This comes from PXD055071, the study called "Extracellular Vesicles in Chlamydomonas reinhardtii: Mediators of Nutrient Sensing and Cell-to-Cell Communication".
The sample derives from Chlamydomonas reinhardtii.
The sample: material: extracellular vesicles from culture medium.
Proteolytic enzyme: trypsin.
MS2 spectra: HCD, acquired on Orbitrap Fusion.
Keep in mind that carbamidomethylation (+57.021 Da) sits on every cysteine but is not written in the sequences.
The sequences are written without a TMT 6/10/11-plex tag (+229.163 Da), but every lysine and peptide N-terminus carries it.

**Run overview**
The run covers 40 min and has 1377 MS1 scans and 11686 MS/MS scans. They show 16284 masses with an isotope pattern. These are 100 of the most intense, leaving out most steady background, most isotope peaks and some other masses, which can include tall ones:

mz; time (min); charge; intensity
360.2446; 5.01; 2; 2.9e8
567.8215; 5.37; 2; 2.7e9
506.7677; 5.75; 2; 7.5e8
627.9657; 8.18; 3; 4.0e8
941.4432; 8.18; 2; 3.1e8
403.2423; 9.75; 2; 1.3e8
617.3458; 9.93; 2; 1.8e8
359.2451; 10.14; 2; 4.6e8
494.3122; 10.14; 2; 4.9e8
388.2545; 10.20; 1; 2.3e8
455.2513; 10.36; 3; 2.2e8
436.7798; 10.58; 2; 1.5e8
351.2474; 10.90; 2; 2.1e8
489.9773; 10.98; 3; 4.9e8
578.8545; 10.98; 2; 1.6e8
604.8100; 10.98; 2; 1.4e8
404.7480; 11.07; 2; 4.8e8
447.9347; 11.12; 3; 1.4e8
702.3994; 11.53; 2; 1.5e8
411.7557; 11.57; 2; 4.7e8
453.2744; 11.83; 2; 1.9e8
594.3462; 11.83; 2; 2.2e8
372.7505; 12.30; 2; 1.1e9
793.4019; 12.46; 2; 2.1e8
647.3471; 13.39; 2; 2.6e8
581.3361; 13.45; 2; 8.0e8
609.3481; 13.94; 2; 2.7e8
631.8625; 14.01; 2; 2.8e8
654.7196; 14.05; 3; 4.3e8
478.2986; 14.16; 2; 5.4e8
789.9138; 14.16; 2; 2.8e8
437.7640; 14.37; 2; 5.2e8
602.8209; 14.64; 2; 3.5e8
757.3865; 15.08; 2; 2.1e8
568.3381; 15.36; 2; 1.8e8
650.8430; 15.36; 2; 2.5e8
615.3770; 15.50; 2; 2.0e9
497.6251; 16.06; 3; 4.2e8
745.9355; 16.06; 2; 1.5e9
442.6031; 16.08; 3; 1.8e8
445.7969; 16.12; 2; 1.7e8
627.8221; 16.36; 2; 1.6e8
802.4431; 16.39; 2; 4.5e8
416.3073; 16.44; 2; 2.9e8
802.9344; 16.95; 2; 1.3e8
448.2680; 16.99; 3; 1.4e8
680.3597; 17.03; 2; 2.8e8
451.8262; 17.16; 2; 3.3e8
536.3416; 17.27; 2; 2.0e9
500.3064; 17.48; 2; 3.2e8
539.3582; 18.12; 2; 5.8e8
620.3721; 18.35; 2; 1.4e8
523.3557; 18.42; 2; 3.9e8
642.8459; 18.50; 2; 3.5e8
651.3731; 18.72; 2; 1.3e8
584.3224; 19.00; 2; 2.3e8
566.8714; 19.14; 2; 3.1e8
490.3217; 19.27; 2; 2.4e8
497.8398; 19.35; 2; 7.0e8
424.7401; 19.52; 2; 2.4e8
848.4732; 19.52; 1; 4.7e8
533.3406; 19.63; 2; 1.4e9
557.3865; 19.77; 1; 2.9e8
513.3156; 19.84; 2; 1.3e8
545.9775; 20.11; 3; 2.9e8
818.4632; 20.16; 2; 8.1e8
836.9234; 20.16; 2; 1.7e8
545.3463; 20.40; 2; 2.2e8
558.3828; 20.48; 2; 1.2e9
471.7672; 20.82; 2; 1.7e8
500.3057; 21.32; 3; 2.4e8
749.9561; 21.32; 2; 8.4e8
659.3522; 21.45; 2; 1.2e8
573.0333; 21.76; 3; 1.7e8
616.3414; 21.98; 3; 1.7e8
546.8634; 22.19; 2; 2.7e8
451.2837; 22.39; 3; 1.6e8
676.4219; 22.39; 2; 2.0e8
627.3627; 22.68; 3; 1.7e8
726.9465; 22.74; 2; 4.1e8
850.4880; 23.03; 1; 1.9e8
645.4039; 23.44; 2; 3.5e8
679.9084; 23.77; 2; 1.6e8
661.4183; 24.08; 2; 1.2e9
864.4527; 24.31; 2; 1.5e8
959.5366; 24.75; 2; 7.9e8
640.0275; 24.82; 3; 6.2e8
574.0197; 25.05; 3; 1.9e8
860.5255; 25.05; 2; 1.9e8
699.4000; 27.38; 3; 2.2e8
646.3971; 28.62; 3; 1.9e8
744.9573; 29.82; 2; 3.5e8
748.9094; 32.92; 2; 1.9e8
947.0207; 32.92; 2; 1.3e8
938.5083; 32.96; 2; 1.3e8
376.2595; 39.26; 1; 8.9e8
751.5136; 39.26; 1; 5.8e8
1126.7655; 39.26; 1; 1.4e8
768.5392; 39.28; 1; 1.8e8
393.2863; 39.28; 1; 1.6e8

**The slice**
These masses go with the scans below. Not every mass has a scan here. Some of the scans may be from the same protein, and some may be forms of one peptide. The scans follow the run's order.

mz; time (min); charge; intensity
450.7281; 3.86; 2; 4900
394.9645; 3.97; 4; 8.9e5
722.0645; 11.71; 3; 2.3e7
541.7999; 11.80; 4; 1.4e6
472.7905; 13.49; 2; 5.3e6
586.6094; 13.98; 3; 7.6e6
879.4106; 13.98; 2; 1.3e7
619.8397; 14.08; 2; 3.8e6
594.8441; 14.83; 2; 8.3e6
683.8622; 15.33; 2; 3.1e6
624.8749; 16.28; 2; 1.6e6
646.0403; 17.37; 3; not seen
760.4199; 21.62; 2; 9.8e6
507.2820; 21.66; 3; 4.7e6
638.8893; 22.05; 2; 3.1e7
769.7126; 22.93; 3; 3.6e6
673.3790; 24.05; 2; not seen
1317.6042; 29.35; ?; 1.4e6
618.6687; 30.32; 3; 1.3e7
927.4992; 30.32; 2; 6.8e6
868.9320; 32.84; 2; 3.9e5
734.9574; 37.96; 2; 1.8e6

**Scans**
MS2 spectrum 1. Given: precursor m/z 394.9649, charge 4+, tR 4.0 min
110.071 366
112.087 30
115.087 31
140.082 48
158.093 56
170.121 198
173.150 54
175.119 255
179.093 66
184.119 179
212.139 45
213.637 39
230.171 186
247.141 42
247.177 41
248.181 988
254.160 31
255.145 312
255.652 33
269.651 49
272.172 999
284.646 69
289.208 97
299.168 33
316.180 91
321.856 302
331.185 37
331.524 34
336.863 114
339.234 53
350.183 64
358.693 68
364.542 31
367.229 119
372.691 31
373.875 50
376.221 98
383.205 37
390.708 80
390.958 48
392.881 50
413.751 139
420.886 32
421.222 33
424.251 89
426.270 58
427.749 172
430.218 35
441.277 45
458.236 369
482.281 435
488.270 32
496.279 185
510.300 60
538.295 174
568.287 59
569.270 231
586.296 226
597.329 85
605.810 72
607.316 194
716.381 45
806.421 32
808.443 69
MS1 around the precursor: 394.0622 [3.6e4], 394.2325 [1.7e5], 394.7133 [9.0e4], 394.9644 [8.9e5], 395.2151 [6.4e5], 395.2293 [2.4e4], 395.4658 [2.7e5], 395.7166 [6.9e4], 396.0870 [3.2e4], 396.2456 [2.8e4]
Call: no reliable match

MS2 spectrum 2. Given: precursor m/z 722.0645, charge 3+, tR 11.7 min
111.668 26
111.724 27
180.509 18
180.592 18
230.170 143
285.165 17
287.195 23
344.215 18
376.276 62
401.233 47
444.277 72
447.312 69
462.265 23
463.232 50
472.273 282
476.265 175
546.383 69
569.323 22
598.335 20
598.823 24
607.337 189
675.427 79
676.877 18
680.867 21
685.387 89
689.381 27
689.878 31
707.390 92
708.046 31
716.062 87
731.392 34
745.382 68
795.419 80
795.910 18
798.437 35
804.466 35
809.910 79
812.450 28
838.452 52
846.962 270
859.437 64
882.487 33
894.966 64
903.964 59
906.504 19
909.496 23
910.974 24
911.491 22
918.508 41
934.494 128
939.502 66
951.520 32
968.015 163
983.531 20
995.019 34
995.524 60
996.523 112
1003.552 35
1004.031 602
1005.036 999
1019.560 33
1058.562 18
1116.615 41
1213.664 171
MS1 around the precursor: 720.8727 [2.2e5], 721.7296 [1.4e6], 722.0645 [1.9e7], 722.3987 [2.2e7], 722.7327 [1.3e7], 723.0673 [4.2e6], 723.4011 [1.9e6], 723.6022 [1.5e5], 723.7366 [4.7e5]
Call: GGGAPPERPPTNEEVAK (very high, 99%)
What each peak is: 230.17: intact tag, 287.20: b1, 344.22: b2, 376.28: y1, 401.23: b3, 444.28: a4, 447.31: y2, 472.27: b4, 476.27: b8++, 546.38: y3, 569.32: b5, 598.34: y9-H2O++, 598.82: y9-NH3++, 607.34: y9++, 675.43: y4, 676.88: y10-NH3++, 680.87: b12++, 685.39: y10++, 716.06: p-H2O+++, 745.38: b13++, 795.42: b7, 798.44: y12++, 804.47: y5, 809.91: b14++, 838.45: y13-NH3++, 846.96: y13++, 859.44: b15++, 882.49: y14++, 894.97: b16++, 918.51: y6, 934.49: b8-NH3, 939.50: y16++, 951.52: b8, 1019.56: y7, 1116.62: y8, 1213.66: y9

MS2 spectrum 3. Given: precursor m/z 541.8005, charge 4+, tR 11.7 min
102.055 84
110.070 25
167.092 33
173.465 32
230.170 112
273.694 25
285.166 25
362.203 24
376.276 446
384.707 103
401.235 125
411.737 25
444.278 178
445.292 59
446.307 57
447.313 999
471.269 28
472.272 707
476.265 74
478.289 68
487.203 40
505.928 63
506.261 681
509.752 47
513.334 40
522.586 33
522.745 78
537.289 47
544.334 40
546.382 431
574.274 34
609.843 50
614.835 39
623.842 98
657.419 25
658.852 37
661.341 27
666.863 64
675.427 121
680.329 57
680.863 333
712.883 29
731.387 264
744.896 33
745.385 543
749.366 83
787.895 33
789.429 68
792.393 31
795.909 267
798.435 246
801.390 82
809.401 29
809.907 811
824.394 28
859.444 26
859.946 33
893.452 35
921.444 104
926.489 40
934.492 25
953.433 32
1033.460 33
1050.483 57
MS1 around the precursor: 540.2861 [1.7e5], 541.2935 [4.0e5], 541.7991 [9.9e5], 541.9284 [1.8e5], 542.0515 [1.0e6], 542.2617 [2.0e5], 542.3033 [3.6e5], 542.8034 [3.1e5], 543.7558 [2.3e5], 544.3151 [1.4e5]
The same neutral mass as scan 2, in a different charge state and at about the same time. Shared peaks include scan 2's b13++, b14++, b15++, y1, y2, y3, y4 and y12++.
Call: GGGAPPERPPTNEEVAK (very high, 99%)
What each peak is: 102.06: immonium E, 230.17: intact tag, 273.69: y3++, 376.28: y1, 401.24: b3, 444.28: a4, 447.31: y2, 472.27: b4, 476.27: b8++, 546.38: y3, 614.84: b11-H2O++, 623.84: b11++, 657.42: y4-H2O, 675.43: y4, 680.86: b12++, 745.39: b13++, 789.43: y12-H2O++, 798.44: y12++, 801.39: b14-NH3++, 809.91: b14++, 859.44: b15++, 859.95: b15++ isotope, 934.49: b8-NH3

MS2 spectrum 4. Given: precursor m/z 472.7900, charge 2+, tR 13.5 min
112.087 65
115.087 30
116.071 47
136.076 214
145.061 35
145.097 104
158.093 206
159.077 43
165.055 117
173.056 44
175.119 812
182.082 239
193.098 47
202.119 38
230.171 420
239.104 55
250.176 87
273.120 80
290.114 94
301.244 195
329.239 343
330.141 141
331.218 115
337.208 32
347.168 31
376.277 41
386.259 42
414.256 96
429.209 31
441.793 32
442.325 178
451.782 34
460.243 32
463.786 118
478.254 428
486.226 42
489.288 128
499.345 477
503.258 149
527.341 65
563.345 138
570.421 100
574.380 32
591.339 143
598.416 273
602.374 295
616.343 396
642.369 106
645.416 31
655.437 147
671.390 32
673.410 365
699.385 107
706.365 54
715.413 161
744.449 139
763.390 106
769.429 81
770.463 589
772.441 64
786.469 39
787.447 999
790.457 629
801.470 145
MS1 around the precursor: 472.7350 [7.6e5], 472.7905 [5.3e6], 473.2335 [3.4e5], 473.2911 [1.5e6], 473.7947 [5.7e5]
Call: VLGVGDR (very high, 99%)
What each peak is: 112.09: immonium R-NH3, 158.09: y1-NH3, 175.12: y1, 230.17: intact tag, 273.12: y2-NH3, 301.24: a1, 329.24: b1, 330.14: y3-NH3, 347.17: y3, 429.21: y4-NH3, 442.33: b2, 463.79: p-H2O++, 486.23: y5-NH3, 499.35: b3, 503.26: y5, 570.42: a4, 598.42: b4, 616.34: y6, 655.44: b5, 770.46: b6

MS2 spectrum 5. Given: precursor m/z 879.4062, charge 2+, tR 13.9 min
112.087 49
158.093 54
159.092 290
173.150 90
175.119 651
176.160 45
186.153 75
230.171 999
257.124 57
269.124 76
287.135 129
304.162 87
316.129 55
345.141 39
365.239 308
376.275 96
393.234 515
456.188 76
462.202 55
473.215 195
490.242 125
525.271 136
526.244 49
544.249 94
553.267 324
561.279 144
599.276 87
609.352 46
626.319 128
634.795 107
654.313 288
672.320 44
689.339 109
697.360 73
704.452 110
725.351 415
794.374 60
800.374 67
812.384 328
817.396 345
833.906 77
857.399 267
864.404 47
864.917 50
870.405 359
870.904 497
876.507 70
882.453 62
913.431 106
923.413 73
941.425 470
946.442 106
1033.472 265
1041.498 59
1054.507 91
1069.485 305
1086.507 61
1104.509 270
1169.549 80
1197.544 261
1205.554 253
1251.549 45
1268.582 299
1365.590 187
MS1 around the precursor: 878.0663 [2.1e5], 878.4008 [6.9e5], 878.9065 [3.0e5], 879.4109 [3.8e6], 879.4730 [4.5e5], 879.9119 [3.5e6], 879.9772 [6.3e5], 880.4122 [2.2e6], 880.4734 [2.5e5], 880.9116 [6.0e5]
Call: YCTASEQQAWER (very high, 99%)
What each peak is: 112.09: immonium R-NH3, 158.09: y1-NH3, 159.09: immonium W, 175.12: y1, 230.17: intact tag, 257.12: internal QQ, 287.14: y2-NH3, 304.16: y2, 316.13: internal WE, 345.14: internal SEQ, 365.24: a1, 393.23: b1, 473.22: y3-NH3, 490.24: y3, 525.27: a2, 544.25: y4-NH3, 553.27: b2, 561.28: y4, 626.32: a3, 654.31: b3, 689.34: y5, 697.36: a4, 725.35: b4, 794.37: b5-H2O, 800.37: y6-NH3, 812.38: b5, 817.40: y6, 870.41: p-H2O++, 870.90: p-NH3++, 913.43: a6, 923.41: b6-H2O, 941.43: b6, 946.44: y7, 1033.47: y8, 1069.49: b7, 1086.51: y9-H2O, 1104.51: y9, 1169.55: a8, 1197.54: b8, 1205.55: y10, 1251.55: b9-NH3, 1268.58: b9, 1365.59: y11

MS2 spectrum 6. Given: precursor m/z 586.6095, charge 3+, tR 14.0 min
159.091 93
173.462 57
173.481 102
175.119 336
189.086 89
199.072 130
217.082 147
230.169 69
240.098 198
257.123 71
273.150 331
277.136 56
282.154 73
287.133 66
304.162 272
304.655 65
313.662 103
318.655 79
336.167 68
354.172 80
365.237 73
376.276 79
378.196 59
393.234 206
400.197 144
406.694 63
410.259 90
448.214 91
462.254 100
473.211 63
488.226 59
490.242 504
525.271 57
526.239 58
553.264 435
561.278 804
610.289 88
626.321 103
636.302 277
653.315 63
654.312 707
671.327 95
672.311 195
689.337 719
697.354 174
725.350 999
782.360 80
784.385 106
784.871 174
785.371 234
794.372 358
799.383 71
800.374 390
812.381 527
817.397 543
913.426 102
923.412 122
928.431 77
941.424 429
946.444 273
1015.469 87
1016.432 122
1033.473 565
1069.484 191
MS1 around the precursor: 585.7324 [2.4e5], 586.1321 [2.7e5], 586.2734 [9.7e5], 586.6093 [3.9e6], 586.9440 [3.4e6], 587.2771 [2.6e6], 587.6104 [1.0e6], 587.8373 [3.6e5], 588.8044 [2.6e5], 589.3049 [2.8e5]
Same neutral mass as scan 5, in a different charge state and at about the same time. Shared peaks include that scan's y1, y2, y3, y4, y5, y6, y7 and y8.
Call: YCTASEQQAWER (very high, 99%)
What each peak is: 159.09: immonium W, 175.12: y1, 189.09: internal SE-CO, 199.07: internal SE-H2O, 217.08: internal SE, 230.17: intact tag, 257.12: internal QQ, 287.13: y2-NH3, 304.16: y2, 336.17: y5-H2O++, 365.24: a1, 393.23: b1, 400.20: y6-H2O++, 473.21: y3-NH3, 490.24: y3, 525.27: a2, 553.26: b2, 561.28: y4, 626.32: a3, 636.30: b3-H2O, 654.31: b3, 671.33: y5-H2O, 672.31: y5-NH3, 689.34: y5, 697.35: a4, 725.35: b4, 784.39: a5, 794.37: b5-H2O, 799.38: y6-H2O, 800.37: y6-NH3, 812.38: b5, 817.40: y6, 913.43: a6, 923.41: b6-H2O, 928.43: y7-H2O, 941.42: b6, 946.44: y7, 1015.47: y8-H2O, 1033.47: y8, 1069.48: b7

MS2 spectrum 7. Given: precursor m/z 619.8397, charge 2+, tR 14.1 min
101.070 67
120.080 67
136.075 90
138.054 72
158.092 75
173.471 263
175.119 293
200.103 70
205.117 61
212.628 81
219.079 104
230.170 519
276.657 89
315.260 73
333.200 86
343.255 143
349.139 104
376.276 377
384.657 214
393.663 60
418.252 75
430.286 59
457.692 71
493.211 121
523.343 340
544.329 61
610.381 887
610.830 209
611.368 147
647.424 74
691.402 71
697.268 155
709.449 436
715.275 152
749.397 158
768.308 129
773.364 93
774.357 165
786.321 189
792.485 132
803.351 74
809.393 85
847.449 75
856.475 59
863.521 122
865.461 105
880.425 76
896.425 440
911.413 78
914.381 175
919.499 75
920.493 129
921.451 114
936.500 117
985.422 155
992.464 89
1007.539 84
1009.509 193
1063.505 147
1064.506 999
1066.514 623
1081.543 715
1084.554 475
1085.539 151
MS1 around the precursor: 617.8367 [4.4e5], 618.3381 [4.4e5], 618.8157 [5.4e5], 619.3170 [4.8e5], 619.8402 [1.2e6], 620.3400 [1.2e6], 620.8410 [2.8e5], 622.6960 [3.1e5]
Call: LSGGFSSAAGR (very high, 99%)
What each peak is: 120.08: immonium F, 158.09: y1-NH3, 175.12: y1, 230.17: intact tag, 315.26: a1, 343.26: b1, 430.29: b2, 544.33: b4, 610.83: p-H2O++, 691.40: b5, 809.39: y9, 847.45: b7-H2O, 865.46: b7, 896.43: y10, 936.50: b8, 1007.54: b9

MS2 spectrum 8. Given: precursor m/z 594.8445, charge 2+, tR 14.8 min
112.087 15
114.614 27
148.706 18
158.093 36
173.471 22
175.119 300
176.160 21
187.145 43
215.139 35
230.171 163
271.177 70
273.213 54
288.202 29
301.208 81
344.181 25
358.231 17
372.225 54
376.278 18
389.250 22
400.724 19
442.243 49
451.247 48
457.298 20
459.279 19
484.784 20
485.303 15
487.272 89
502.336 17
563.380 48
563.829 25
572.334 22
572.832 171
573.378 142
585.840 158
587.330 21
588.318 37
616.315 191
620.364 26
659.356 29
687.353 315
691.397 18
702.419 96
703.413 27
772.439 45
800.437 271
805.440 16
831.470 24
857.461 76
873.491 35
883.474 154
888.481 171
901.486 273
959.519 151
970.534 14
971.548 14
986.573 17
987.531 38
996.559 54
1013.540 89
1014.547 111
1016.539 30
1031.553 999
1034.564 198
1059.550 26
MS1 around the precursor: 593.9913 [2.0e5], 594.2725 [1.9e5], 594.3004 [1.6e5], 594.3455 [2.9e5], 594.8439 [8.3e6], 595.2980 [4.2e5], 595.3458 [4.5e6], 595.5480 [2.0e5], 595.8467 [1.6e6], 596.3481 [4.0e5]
Call: AGEEALTIR (very high, 99%)
What each peak is: 112.09: immonium R-NH3, 158.09: y1-NH3, 175.12: y1, 187.15: internal LT-CO, 215.14: internal LT, 230.17: intact tag, 271.18: y2-NH3, 273.21: a1, 288.20: y2, 301.21: b1, 358.23: b2, 372.23: y3-NH3, 389.25: y3, 459.28: a3, 485.30: y4-NH3, 487.27: b3, 502.34: y4, 573.38: y5, 585.84: p-H2O++, 588.32: a4, 616.32: b4, 659.36: a5, 687.35: b5, 702.42: y6, 772.44: a6, 800.44: b6, 831.47: y7, 873.49: a7, 883.47: b7-H2O, 888.48: y8, 901.49: b7, 996.56: b8-H2O

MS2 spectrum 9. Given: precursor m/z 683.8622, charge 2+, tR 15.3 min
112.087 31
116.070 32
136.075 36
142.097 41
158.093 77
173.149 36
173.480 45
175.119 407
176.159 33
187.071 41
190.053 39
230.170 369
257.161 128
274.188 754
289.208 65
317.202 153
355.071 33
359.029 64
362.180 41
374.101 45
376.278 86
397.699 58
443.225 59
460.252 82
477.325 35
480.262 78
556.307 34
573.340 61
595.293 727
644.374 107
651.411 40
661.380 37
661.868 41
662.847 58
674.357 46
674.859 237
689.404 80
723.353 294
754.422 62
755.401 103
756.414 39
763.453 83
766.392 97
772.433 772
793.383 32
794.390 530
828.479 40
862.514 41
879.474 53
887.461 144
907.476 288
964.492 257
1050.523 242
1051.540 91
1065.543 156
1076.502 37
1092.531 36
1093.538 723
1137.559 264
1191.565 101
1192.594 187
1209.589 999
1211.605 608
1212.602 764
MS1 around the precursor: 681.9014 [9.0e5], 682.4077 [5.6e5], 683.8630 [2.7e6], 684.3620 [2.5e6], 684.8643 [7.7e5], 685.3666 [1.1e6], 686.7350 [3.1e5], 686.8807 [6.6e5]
Call: SYDQALGEVR (very high, 99%)
What each peak is: 112.09: immonium R-NH3, 136.08: immonium Y, 158.09: y1-NH3, 175.12: y1, 187.07: internal GE, 230.17: intact tag, 257.16: y2-NH3, 274.19: y2, 289.21: a1, 317.20: b1, 443.23: y4-NH3, 460.25: y4, 480.26: b2, 556.31: y5-NH3, 573.34: y5, 595.29: b3, 644.37: y6, 674.86: p-H2O++, 723.35: b4, 754.42: y7-H2O, 755.40: y7-NH3, 766.39: a5, 772.43: y7, 794.39: b5, 879.47: a6, 887.46: y8, 907.48: b6, 964.49: b7, 1050.52: y9, 1065.54: a8, 1076.50: b8-NH3, 1093.54: b8

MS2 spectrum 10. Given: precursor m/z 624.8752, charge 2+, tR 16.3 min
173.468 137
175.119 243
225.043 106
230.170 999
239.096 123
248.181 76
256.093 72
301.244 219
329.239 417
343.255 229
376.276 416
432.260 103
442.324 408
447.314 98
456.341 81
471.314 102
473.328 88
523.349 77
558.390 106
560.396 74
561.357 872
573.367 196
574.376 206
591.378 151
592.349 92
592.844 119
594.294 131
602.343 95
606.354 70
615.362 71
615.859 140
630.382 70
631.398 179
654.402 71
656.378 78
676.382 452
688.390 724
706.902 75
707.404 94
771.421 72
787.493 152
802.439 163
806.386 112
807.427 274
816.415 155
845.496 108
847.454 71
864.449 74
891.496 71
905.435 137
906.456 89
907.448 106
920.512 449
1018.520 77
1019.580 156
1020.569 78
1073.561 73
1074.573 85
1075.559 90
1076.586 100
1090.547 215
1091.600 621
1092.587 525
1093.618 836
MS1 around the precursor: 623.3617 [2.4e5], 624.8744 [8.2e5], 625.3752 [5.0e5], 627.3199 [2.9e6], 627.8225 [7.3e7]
Call: VLMN[Deamidated]NAK (very high, 99%)
What each peak is: 230.17: intact tag, 301.24: a1, 329.24: b1, 376.28: y1, 442.32: b2, 447.31: y2, 561.36: y3, 573.37: b3, 615.86: p-H2O++, 676.38: y4, 688.39: b4, 802.44: b5, 807.43: y5, 920.51: y6

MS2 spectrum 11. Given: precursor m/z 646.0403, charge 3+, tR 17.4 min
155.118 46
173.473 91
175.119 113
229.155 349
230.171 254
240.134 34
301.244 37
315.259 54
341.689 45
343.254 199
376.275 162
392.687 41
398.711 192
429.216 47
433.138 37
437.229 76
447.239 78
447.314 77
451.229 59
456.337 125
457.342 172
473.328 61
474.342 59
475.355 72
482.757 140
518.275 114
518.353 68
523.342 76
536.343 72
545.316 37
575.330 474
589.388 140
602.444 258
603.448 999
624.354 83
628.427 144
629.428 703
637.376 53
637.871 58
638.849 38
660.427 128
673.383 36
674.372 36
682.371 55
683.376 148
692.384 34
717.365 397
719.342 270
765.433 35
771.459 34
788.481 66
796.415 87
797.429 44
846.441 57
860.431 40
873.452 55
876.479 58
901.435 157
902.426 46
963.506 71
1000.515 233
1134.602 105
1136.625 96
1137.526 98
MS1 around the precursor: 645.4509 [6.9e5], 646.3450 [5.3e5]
Call: DLSHNPAALQAAAAK (high, 95%)
What each peak is: 230.17: intact tag, 341.69: b4++, 376.28: y1, 398.71: b5++, 447.24: b6++, 447.31: y2, 482.76: b7++, 518.28: b8++, 518.35: y3, 545.32: b3, 589.39: y4, 638.85: b10++, 660.43: y5, 674.37: b11++, 682.37: b4, 771.46: y6-NH3, 788.48: y6, 796.42: b5

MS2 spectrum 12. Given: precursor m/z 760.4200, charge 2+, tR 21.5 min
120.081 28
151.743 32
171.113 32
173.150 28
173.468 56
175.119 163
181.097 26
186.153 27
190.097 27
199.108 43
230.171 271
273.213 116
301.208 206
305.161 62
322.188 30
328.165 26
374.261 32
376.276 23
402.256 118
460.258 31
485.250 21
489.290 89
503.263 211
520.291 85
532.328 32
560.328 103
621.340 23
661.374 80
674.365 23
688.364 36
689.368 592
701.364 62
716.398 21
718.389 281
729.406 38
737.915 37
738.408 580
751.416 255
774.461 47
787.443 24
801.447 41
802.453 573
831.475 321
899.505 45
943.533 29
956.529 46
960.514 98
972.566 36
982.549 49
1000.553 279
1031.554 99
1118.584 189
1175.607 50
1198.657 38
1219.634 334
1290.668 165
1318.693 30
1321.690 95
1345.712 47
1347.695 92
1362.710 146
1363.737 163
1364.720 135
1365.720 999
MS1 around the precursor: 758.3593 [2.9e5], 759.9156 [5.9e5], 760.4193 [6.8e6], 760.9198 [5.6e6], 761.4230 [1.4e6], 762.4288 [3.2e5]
Call: ATSAELPTPTFR (very high, 99%)
What each peak is: 120.08: immonium F, 171.11: internal PT-CO, 175.12: y1, 181.10: internal PT-H2O, 199.11: internal PT, 230.17: intact tag, 273.21: a1, 301.21: b1, 305.16: y2-NH3, 322.19: y2, 374.26: a2, 402.26: b2, 489.29: b3, 503.26: y4-NH3, 520.29: y4, 532.33: a4, 560.33: b4, 621.34: y5, 661.37: a5, 689.37: b5, 701.36: y6-NH3, 718.39: y6, 751.42: p-H2O++, 774.46: a6, 802.45: b6, 831.48: y7, 899.51: b7, 960.51: y8, 982.55: b8-H2O, 1000.55: b8, 1031.55: y9, 1118.58: y10, 1198.66: b10, 1219.63: y11, 1345.71: b11

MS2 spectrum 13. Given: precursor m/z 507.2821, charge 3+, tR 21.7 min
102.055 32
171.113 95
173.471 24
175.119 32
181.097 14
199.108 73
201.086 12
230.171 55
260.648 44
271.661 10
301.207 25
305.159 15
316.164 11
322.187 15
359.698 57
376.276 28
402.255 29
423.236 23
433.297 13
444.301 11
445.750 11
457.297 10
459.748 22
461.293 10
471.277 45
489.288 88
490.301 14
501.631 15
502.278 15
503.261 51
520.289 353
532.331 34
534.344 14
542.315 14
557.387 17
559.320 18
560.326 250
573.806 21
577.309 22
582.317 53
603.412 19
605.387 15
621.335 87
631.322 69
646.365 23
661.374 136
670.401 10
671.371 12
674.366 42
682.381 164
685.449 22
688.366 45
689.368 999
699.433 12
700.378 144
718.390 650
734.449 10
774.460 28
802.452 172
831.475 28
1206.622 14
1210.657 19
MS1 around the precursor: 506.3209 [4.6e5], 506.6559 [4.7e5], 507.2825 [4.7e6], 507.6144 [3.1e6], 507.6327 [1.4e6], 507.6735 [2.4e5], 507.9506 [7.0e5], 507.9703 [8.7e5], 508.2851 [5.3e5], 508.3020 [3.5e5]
Same neutral mass as scan 12, at another charge and at about the same time. The peaks in common include scan 12's b5, b6, y1, y2, y4, y5, y6 and y7.
Call: ATSAELPTPTFR (very high, 99%)
What each peak is: 102.06: immonium E, 171.11: internal PT-CO, 175.12: y1, 181.10: internal PT-H2O, 199.11: internal PT, 201.09: internal AE, 230.17: intact tag, 260.65: y4++, 301.21: b1, 305.16: y2-NH3, 322.19: y2, 359.70: y6++, 402.26: b2, 423.24: y3, 461.29: a3, 471.28: b3-H2O, 489.29: b3, 502.28: y4-H2O, 503.26: y4-NH3, 520.29: y4, 532.33: a4, 542.32: b4-H2O, 560.33: b4, 621.34: y5, 661.37: a5, 689.37: b5, 700.38: y6-H2O, 718.39: y6, 774.46: a6, 802.45: b6, 831.48: y7

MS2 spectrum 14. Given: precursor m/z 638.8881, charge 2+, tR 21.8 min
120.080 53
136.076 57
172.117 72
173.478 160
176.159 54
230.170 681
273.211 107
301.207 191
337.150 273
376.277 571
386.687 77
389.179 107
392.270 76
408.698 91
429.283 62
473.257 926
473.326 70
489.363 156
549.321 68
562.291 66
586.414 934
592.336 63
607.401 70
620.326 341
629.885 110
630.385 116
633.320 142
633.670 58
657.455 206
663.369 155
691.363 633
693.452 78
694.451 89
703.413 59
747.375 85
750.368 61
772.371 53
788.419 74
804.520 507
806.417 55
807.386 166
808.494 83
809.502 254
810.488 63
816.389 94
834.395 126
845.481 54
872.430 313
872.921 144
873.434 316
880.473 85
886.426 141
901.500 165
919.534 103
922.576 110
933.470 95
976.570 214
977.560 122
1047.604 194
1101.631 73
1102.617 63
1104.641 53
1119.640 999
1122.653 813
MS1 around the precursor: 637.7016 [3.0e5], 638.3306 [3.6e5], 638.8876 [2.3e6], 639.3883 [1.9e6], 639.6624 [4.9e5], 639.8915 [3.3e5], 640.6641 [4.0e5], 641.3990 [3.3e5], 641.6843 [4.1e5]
Call: AGDFAPLK (very high, 99%)
What each peak is: 120.08: immonium F, 230.17: intact tag, 273.21: a1, 301.21: b1, 376.28: y1, 473.26: b3, 489.36: y2, 586.41: y3, 620.33: b4, 629.89: p-H2O++, 630.39: p-H2O++ isotope, 657.46: y4, 663.37: a5, 691.36: b5, 788.42: b6, 804.52: y5, 901.50: b7, 976.57: y7

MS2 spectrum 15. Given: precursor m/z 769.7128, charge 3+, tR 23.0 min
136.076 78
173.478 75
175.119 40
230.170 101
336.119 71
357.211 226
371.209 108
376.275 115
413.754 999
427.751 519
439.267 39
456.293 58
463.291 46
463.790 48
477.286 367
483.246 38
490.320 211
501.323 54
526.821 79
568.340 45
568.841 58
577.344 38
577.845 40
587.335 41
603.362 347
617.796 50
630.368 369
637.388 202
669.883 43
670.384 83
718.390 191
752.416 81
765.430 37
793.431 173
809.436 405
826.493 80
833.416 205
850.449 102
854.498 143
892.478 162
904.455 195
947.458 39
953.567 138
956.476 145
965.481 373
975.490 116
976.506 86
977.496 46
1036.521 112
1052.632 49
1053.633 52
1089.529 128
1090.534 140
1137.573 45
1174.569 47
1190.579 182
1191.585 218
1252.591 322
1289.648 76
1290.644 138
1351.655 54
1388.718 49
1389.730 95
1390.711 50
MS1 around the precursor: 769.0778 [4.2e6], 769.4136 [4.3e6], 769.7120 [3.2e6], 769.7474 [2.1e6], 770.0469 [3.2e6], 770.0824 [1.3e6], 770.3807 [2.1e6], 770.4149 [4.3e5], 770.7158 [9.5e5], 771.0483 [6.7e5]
Call: GTLEYGDATDVM[Oxidation]GDFNK (very high, 99%)
What each peak is: 136.08: immonium Y, 230.17: intact tag, 336.12: internal YGD, 376.28: y1, 490.32: y2, 501.32: b3, 630.37: b4, 637.39: y3, 752.42: y4, 765.43: a5, 793.43: b5, 809.44: y5, 850.45: b6, 892.48: y6-CH4SO, 947.46: b7-H2O, 956.48: y6, 965.48: b7, 1036.52: b8, 1137.57: b9, 1252.59: b10, 1351.66: b11

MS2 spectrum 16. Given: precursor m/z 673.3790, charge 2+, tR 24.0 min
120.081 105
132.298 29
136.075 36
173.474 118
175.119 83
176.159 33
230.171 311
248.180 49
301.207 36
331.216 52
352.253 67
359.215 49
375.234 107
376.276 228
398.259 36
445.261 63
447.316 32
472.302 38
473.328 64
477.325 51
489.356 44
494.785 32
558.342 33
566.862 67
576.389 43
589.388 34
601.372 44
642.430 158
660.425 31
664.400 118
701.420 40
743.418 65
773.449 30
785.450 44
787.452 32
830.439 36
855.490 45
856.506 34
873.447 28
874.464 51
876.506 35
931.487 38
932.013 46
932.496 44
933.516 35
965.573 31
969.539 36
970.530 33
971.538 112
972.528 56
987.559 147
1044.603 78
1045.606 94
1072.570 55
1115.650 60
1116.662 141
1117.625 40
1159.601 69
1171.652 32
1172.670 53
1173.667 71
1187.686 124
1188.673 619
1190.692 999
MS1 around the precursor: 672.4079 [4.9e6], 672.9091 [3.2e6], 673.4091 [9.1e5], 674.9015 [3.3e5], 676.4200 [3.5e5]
Call: ELAEALDTVR (very high, 99%)
What each peak is: 175.12: y1, 230.17: intact tag, 331.22: a1, 359.22: b1, 375.23: y3, 472.30: b2, 743.42: b5, 856.51: b6, 874.46: y8, 969.54: y9-H2O, 970.53: y9-NH3, 971.54: b7, 987.56: y9, 1072.57: b8, 1171.65: b9

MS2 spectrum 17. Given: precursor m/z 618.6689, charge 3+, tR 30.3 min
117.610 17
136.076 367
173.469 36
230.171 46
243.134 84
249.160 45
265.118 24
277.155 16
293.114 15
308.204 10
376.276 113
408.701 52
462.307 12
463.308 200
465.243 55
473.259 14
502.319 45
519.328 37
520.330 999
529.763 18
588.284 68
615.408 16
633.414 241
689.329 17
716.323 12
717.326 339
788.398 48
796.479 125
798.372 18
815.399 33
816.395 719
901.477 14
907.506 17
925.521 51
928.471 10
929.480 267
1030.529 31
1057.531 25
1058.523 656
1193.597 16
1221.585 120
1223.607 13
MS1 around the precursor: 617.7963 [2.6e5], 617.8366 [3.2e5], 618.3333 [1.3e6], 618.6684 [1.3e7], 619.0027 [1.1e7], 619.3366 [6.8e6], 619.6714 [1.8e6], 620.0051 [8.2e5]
Call: NEDEVLEYLGSK (very high, 99%)
What each peak is: 136.08: immonium Y, 230.17: intact tag, 243.13: internal LE, 249.16: internal YL-CO, 265.12: internal EY-CO, 277.16: internal YL, 293.11: internal EY, 308.20: y4-H2O++, 376.28: y1, 463.31: y2, 473.26: b2, 502.32: y3-H2O, 520.33: y3, 588.28: b3, 615.41: y4-H2O, 633.41: y4, 689.33: a4, 717.33: b4, 788.40: a5, 796.48: y5, 816.40: b5, 907.51: y6-H2O, 925.52: y6, 929.48: b6, 1030.53: a7, 1058.52: b7, 1193.60: a8, 1221.59: b8

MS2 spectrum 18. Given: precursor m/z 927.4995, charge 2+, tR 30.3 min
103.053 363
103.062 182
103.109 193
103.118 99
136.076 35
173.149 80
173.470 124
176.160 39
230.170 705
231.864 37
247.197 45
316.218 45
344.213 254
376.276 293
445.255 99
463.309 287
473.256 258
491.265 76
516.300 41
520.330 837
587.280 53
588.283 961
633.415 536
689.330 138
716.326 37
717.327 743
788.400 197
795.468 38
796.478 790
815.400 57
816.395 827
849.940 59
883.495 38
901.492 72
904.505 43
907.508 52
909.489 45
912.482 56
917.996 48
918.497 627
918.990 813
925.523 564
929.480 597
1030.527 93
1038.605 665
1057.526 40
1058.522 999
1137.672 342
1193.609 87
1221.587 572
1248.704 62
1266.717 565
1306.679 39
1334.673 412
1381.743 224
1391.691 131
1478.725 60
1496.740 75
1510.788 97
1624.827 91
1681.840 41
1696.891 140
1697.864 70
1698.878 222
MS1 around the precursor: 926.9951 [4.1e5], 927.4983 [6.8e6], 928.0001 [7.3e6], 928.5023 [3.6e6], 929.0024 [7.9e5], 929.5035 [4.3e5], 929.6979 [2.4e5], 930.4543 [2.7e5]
The same neutral mass as scan 17, at another charge and at about the same time. Recurring here: scan 17's b7, b8, y1, y2, y3, y4, y5 and y6.
Call: NEDEVLEYLGSK (very high, 99%)
What each peak is: 136.08: immonium Y, 230.17: intact tag, 316.22: a1, 344.21: b1, 376.28: y1, 463.31: y2, 473.26: b2, 520.33: y3, 588.28: b3, 633.42: y4, 689.33: a4, 717.33: b4, 788.40: a5, 796.48: y5, 816.40: b5, 907.51: y6-H2O, 918.50: p-H2O++, 918.99: p-NH3++, 925.52: y6, 929.48: b6, 1030.53: a7, 1038.61: y7, 1058.52: b7, 1137.67: y8, 1221.59: b8, 1248.70: y9-H2O, 1266.72: y9, 1306.68: a9, 1334.67: b9, 1381.74: y10, 1391.69: b10, 1478.73: b11, 1510.79: y11

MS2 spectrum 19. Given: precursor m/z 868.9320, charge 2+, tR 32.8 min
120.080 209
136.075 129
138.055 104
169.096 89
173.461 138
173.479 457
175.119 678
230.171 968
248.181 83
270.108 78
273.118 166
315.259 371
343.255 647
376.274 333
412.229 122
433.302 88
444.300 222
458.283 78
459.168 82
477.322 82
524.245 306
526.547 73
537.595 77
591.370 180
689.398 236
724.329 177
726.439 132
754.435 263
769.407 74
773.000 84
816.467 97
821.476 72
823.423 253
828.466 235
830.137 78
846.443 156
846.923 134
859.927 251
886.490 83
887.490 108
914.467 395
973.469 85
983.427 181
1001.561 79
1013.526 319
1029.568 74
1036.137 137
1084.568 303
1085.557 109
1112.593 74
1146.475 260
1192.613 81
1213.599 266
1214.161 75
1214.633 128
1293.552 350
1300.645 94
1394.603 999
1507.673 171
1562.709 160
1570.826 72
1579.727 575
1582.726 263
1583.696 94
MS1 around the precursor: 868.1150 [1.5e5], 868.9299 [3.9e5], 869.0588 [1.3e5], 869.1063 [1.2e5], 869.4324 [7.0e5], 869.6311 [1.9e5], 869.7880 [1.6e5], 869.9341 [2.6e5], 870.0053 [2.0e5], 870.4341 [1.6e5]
Call: ITFYCVAESFDR (very high, 99%)
What each peak is: 120.08: immonium F, 136.08: immonium Y, 175.12: y1, 230.17: intact tag, 273.12: y2-NH3, 315.26: a1, 343.26: b1, 444.30: b2, 524.25: y4, 591.37: b3, 724.33: y6, 726.44: a4, 754.44: b4, 859.93: p-H2O++, 914.47: b5, 983.43: y8, 1013.53: b6, 1084.57: b7, 1146.48: y9, 1213.60: b8, 1293.55: y10, 1300.65: b9, 1394.60: y11, 1562.71: b11

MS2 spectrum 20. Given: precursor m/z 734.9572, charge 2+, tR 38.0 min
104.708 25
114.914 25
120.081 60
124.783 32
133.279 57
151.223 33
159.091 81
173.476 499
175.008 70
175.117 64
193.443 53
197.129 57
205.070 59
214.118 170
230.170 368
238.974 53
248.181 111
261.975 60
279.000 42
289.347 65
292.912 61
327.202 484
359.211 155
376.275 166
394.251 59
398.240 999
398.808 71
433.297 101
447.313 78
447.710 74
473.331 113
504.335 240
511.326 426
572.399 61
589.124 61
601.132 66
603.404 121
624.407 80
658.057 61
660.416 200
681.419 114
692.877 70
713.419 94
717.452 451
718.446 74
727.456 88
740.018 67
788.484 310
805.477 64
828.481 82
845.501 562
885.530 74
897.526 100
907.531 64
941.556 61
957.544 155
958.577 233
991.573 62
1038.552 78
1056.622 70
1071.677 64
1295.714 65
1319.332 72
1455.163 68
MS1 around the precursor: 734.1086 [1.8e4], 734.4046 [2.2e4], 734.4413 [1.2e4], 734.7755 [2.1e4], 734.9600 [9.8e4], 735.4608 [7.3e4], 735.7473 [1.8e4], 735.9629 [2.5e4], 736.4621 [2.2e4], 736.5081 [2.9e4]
Call: unknown

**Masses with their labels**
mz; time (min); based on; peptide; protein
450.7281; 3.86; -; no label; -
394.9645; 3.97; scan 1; no label; -
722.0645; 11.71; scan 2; GGGAPPERPPTNEEVAK; Uncharacterized protein (A8JFQ9)
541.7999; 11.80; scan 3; GGGAPPERPPTNEEVAK; Uncharacterized protein (A8JFQ9)
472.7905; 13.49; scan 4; VLGVGDR; SRCR domain-containing protein (A0A2K3DU40)
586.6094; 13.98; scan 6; YCTASEQQAWER; Autolysin (P31178)
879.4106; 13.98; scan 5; YCTASEQQAWER; Autolysin (P31178)
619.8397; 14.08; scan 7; LSGGFSSAAGR; SRCR domain-containing protein (A0A2K3DU40)
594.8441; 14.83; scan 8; AGEEALTIR; Autolysin (P31178)
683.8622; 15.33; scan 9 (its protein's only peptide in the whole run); SYDQALGEVR; Aldehyde dehydrogenase domain-containing protein (A8J5Z8) (rests on one peptide)
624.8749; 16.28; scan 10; VLMN[Deamidated]NAK; Uncharacterized protein (A8JFQ9)
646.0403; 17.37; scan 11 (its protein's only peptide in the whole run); DLSHNPAALQAAAAK; HTH La-type RNA-binding domain-containing protein (A0A2K3DAI3) (rests on one peptide)
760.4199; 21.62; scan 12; ATSAELPTPTFR; Autolysin (P31178)
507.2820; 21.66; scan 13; ATSAELPTPTFR; Autolysin (P31178)
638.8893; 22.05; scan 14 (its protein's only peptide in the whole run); AGDFAPLK; Carboxypeptidase (A0A2K3CRC1) (rests on one peptide)
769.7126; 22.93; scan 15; GTLEYGDATDVM[Oxidation]GDFNK; Autolysin (P31178)
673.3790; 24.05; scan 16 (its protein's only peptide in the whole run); ELAEALDTVR; Enoyl-CoA hydratase (A0A2K3E1B3) (rests on one peptide)
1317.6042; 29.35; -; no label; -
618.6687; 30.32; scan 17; NEDEVLEYLGSK; Uncharacterized protein (A8JFQ9)
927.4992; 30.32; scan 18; NEDEVLEYLGSK; Uncharacterized protein (A8JFQ9)
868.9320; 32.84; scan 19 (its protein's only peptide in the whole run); ITFYCVAESFDR; Uncharacterized protein (A8J0C2) (rests on one peptide)
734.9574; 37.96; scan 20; no label; -

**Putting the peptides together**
- Scans 2, 3, 10, 17 and 18: 3 peptides of Uncharacterized protein (CHLRE_11g475150v5, A8JFQ9). These scans cover residues 34-50, 116-127 and 188-194 of its 361 residues.
- Scans 4 and 7: 2 peptides of SRCR domain-containing protein (CHLRE_04g219050v5, A0A2K3DU40). These scans cover residues 606-612 and 1487-1497 of its 2658 residues.
- Scans 5, 6, 8, 12, 13 and 15: 4 peptides of Autolysin (P31178). These scans cover residues 106-114, 159-170, 308-319 and 410-426 of its 638 residues.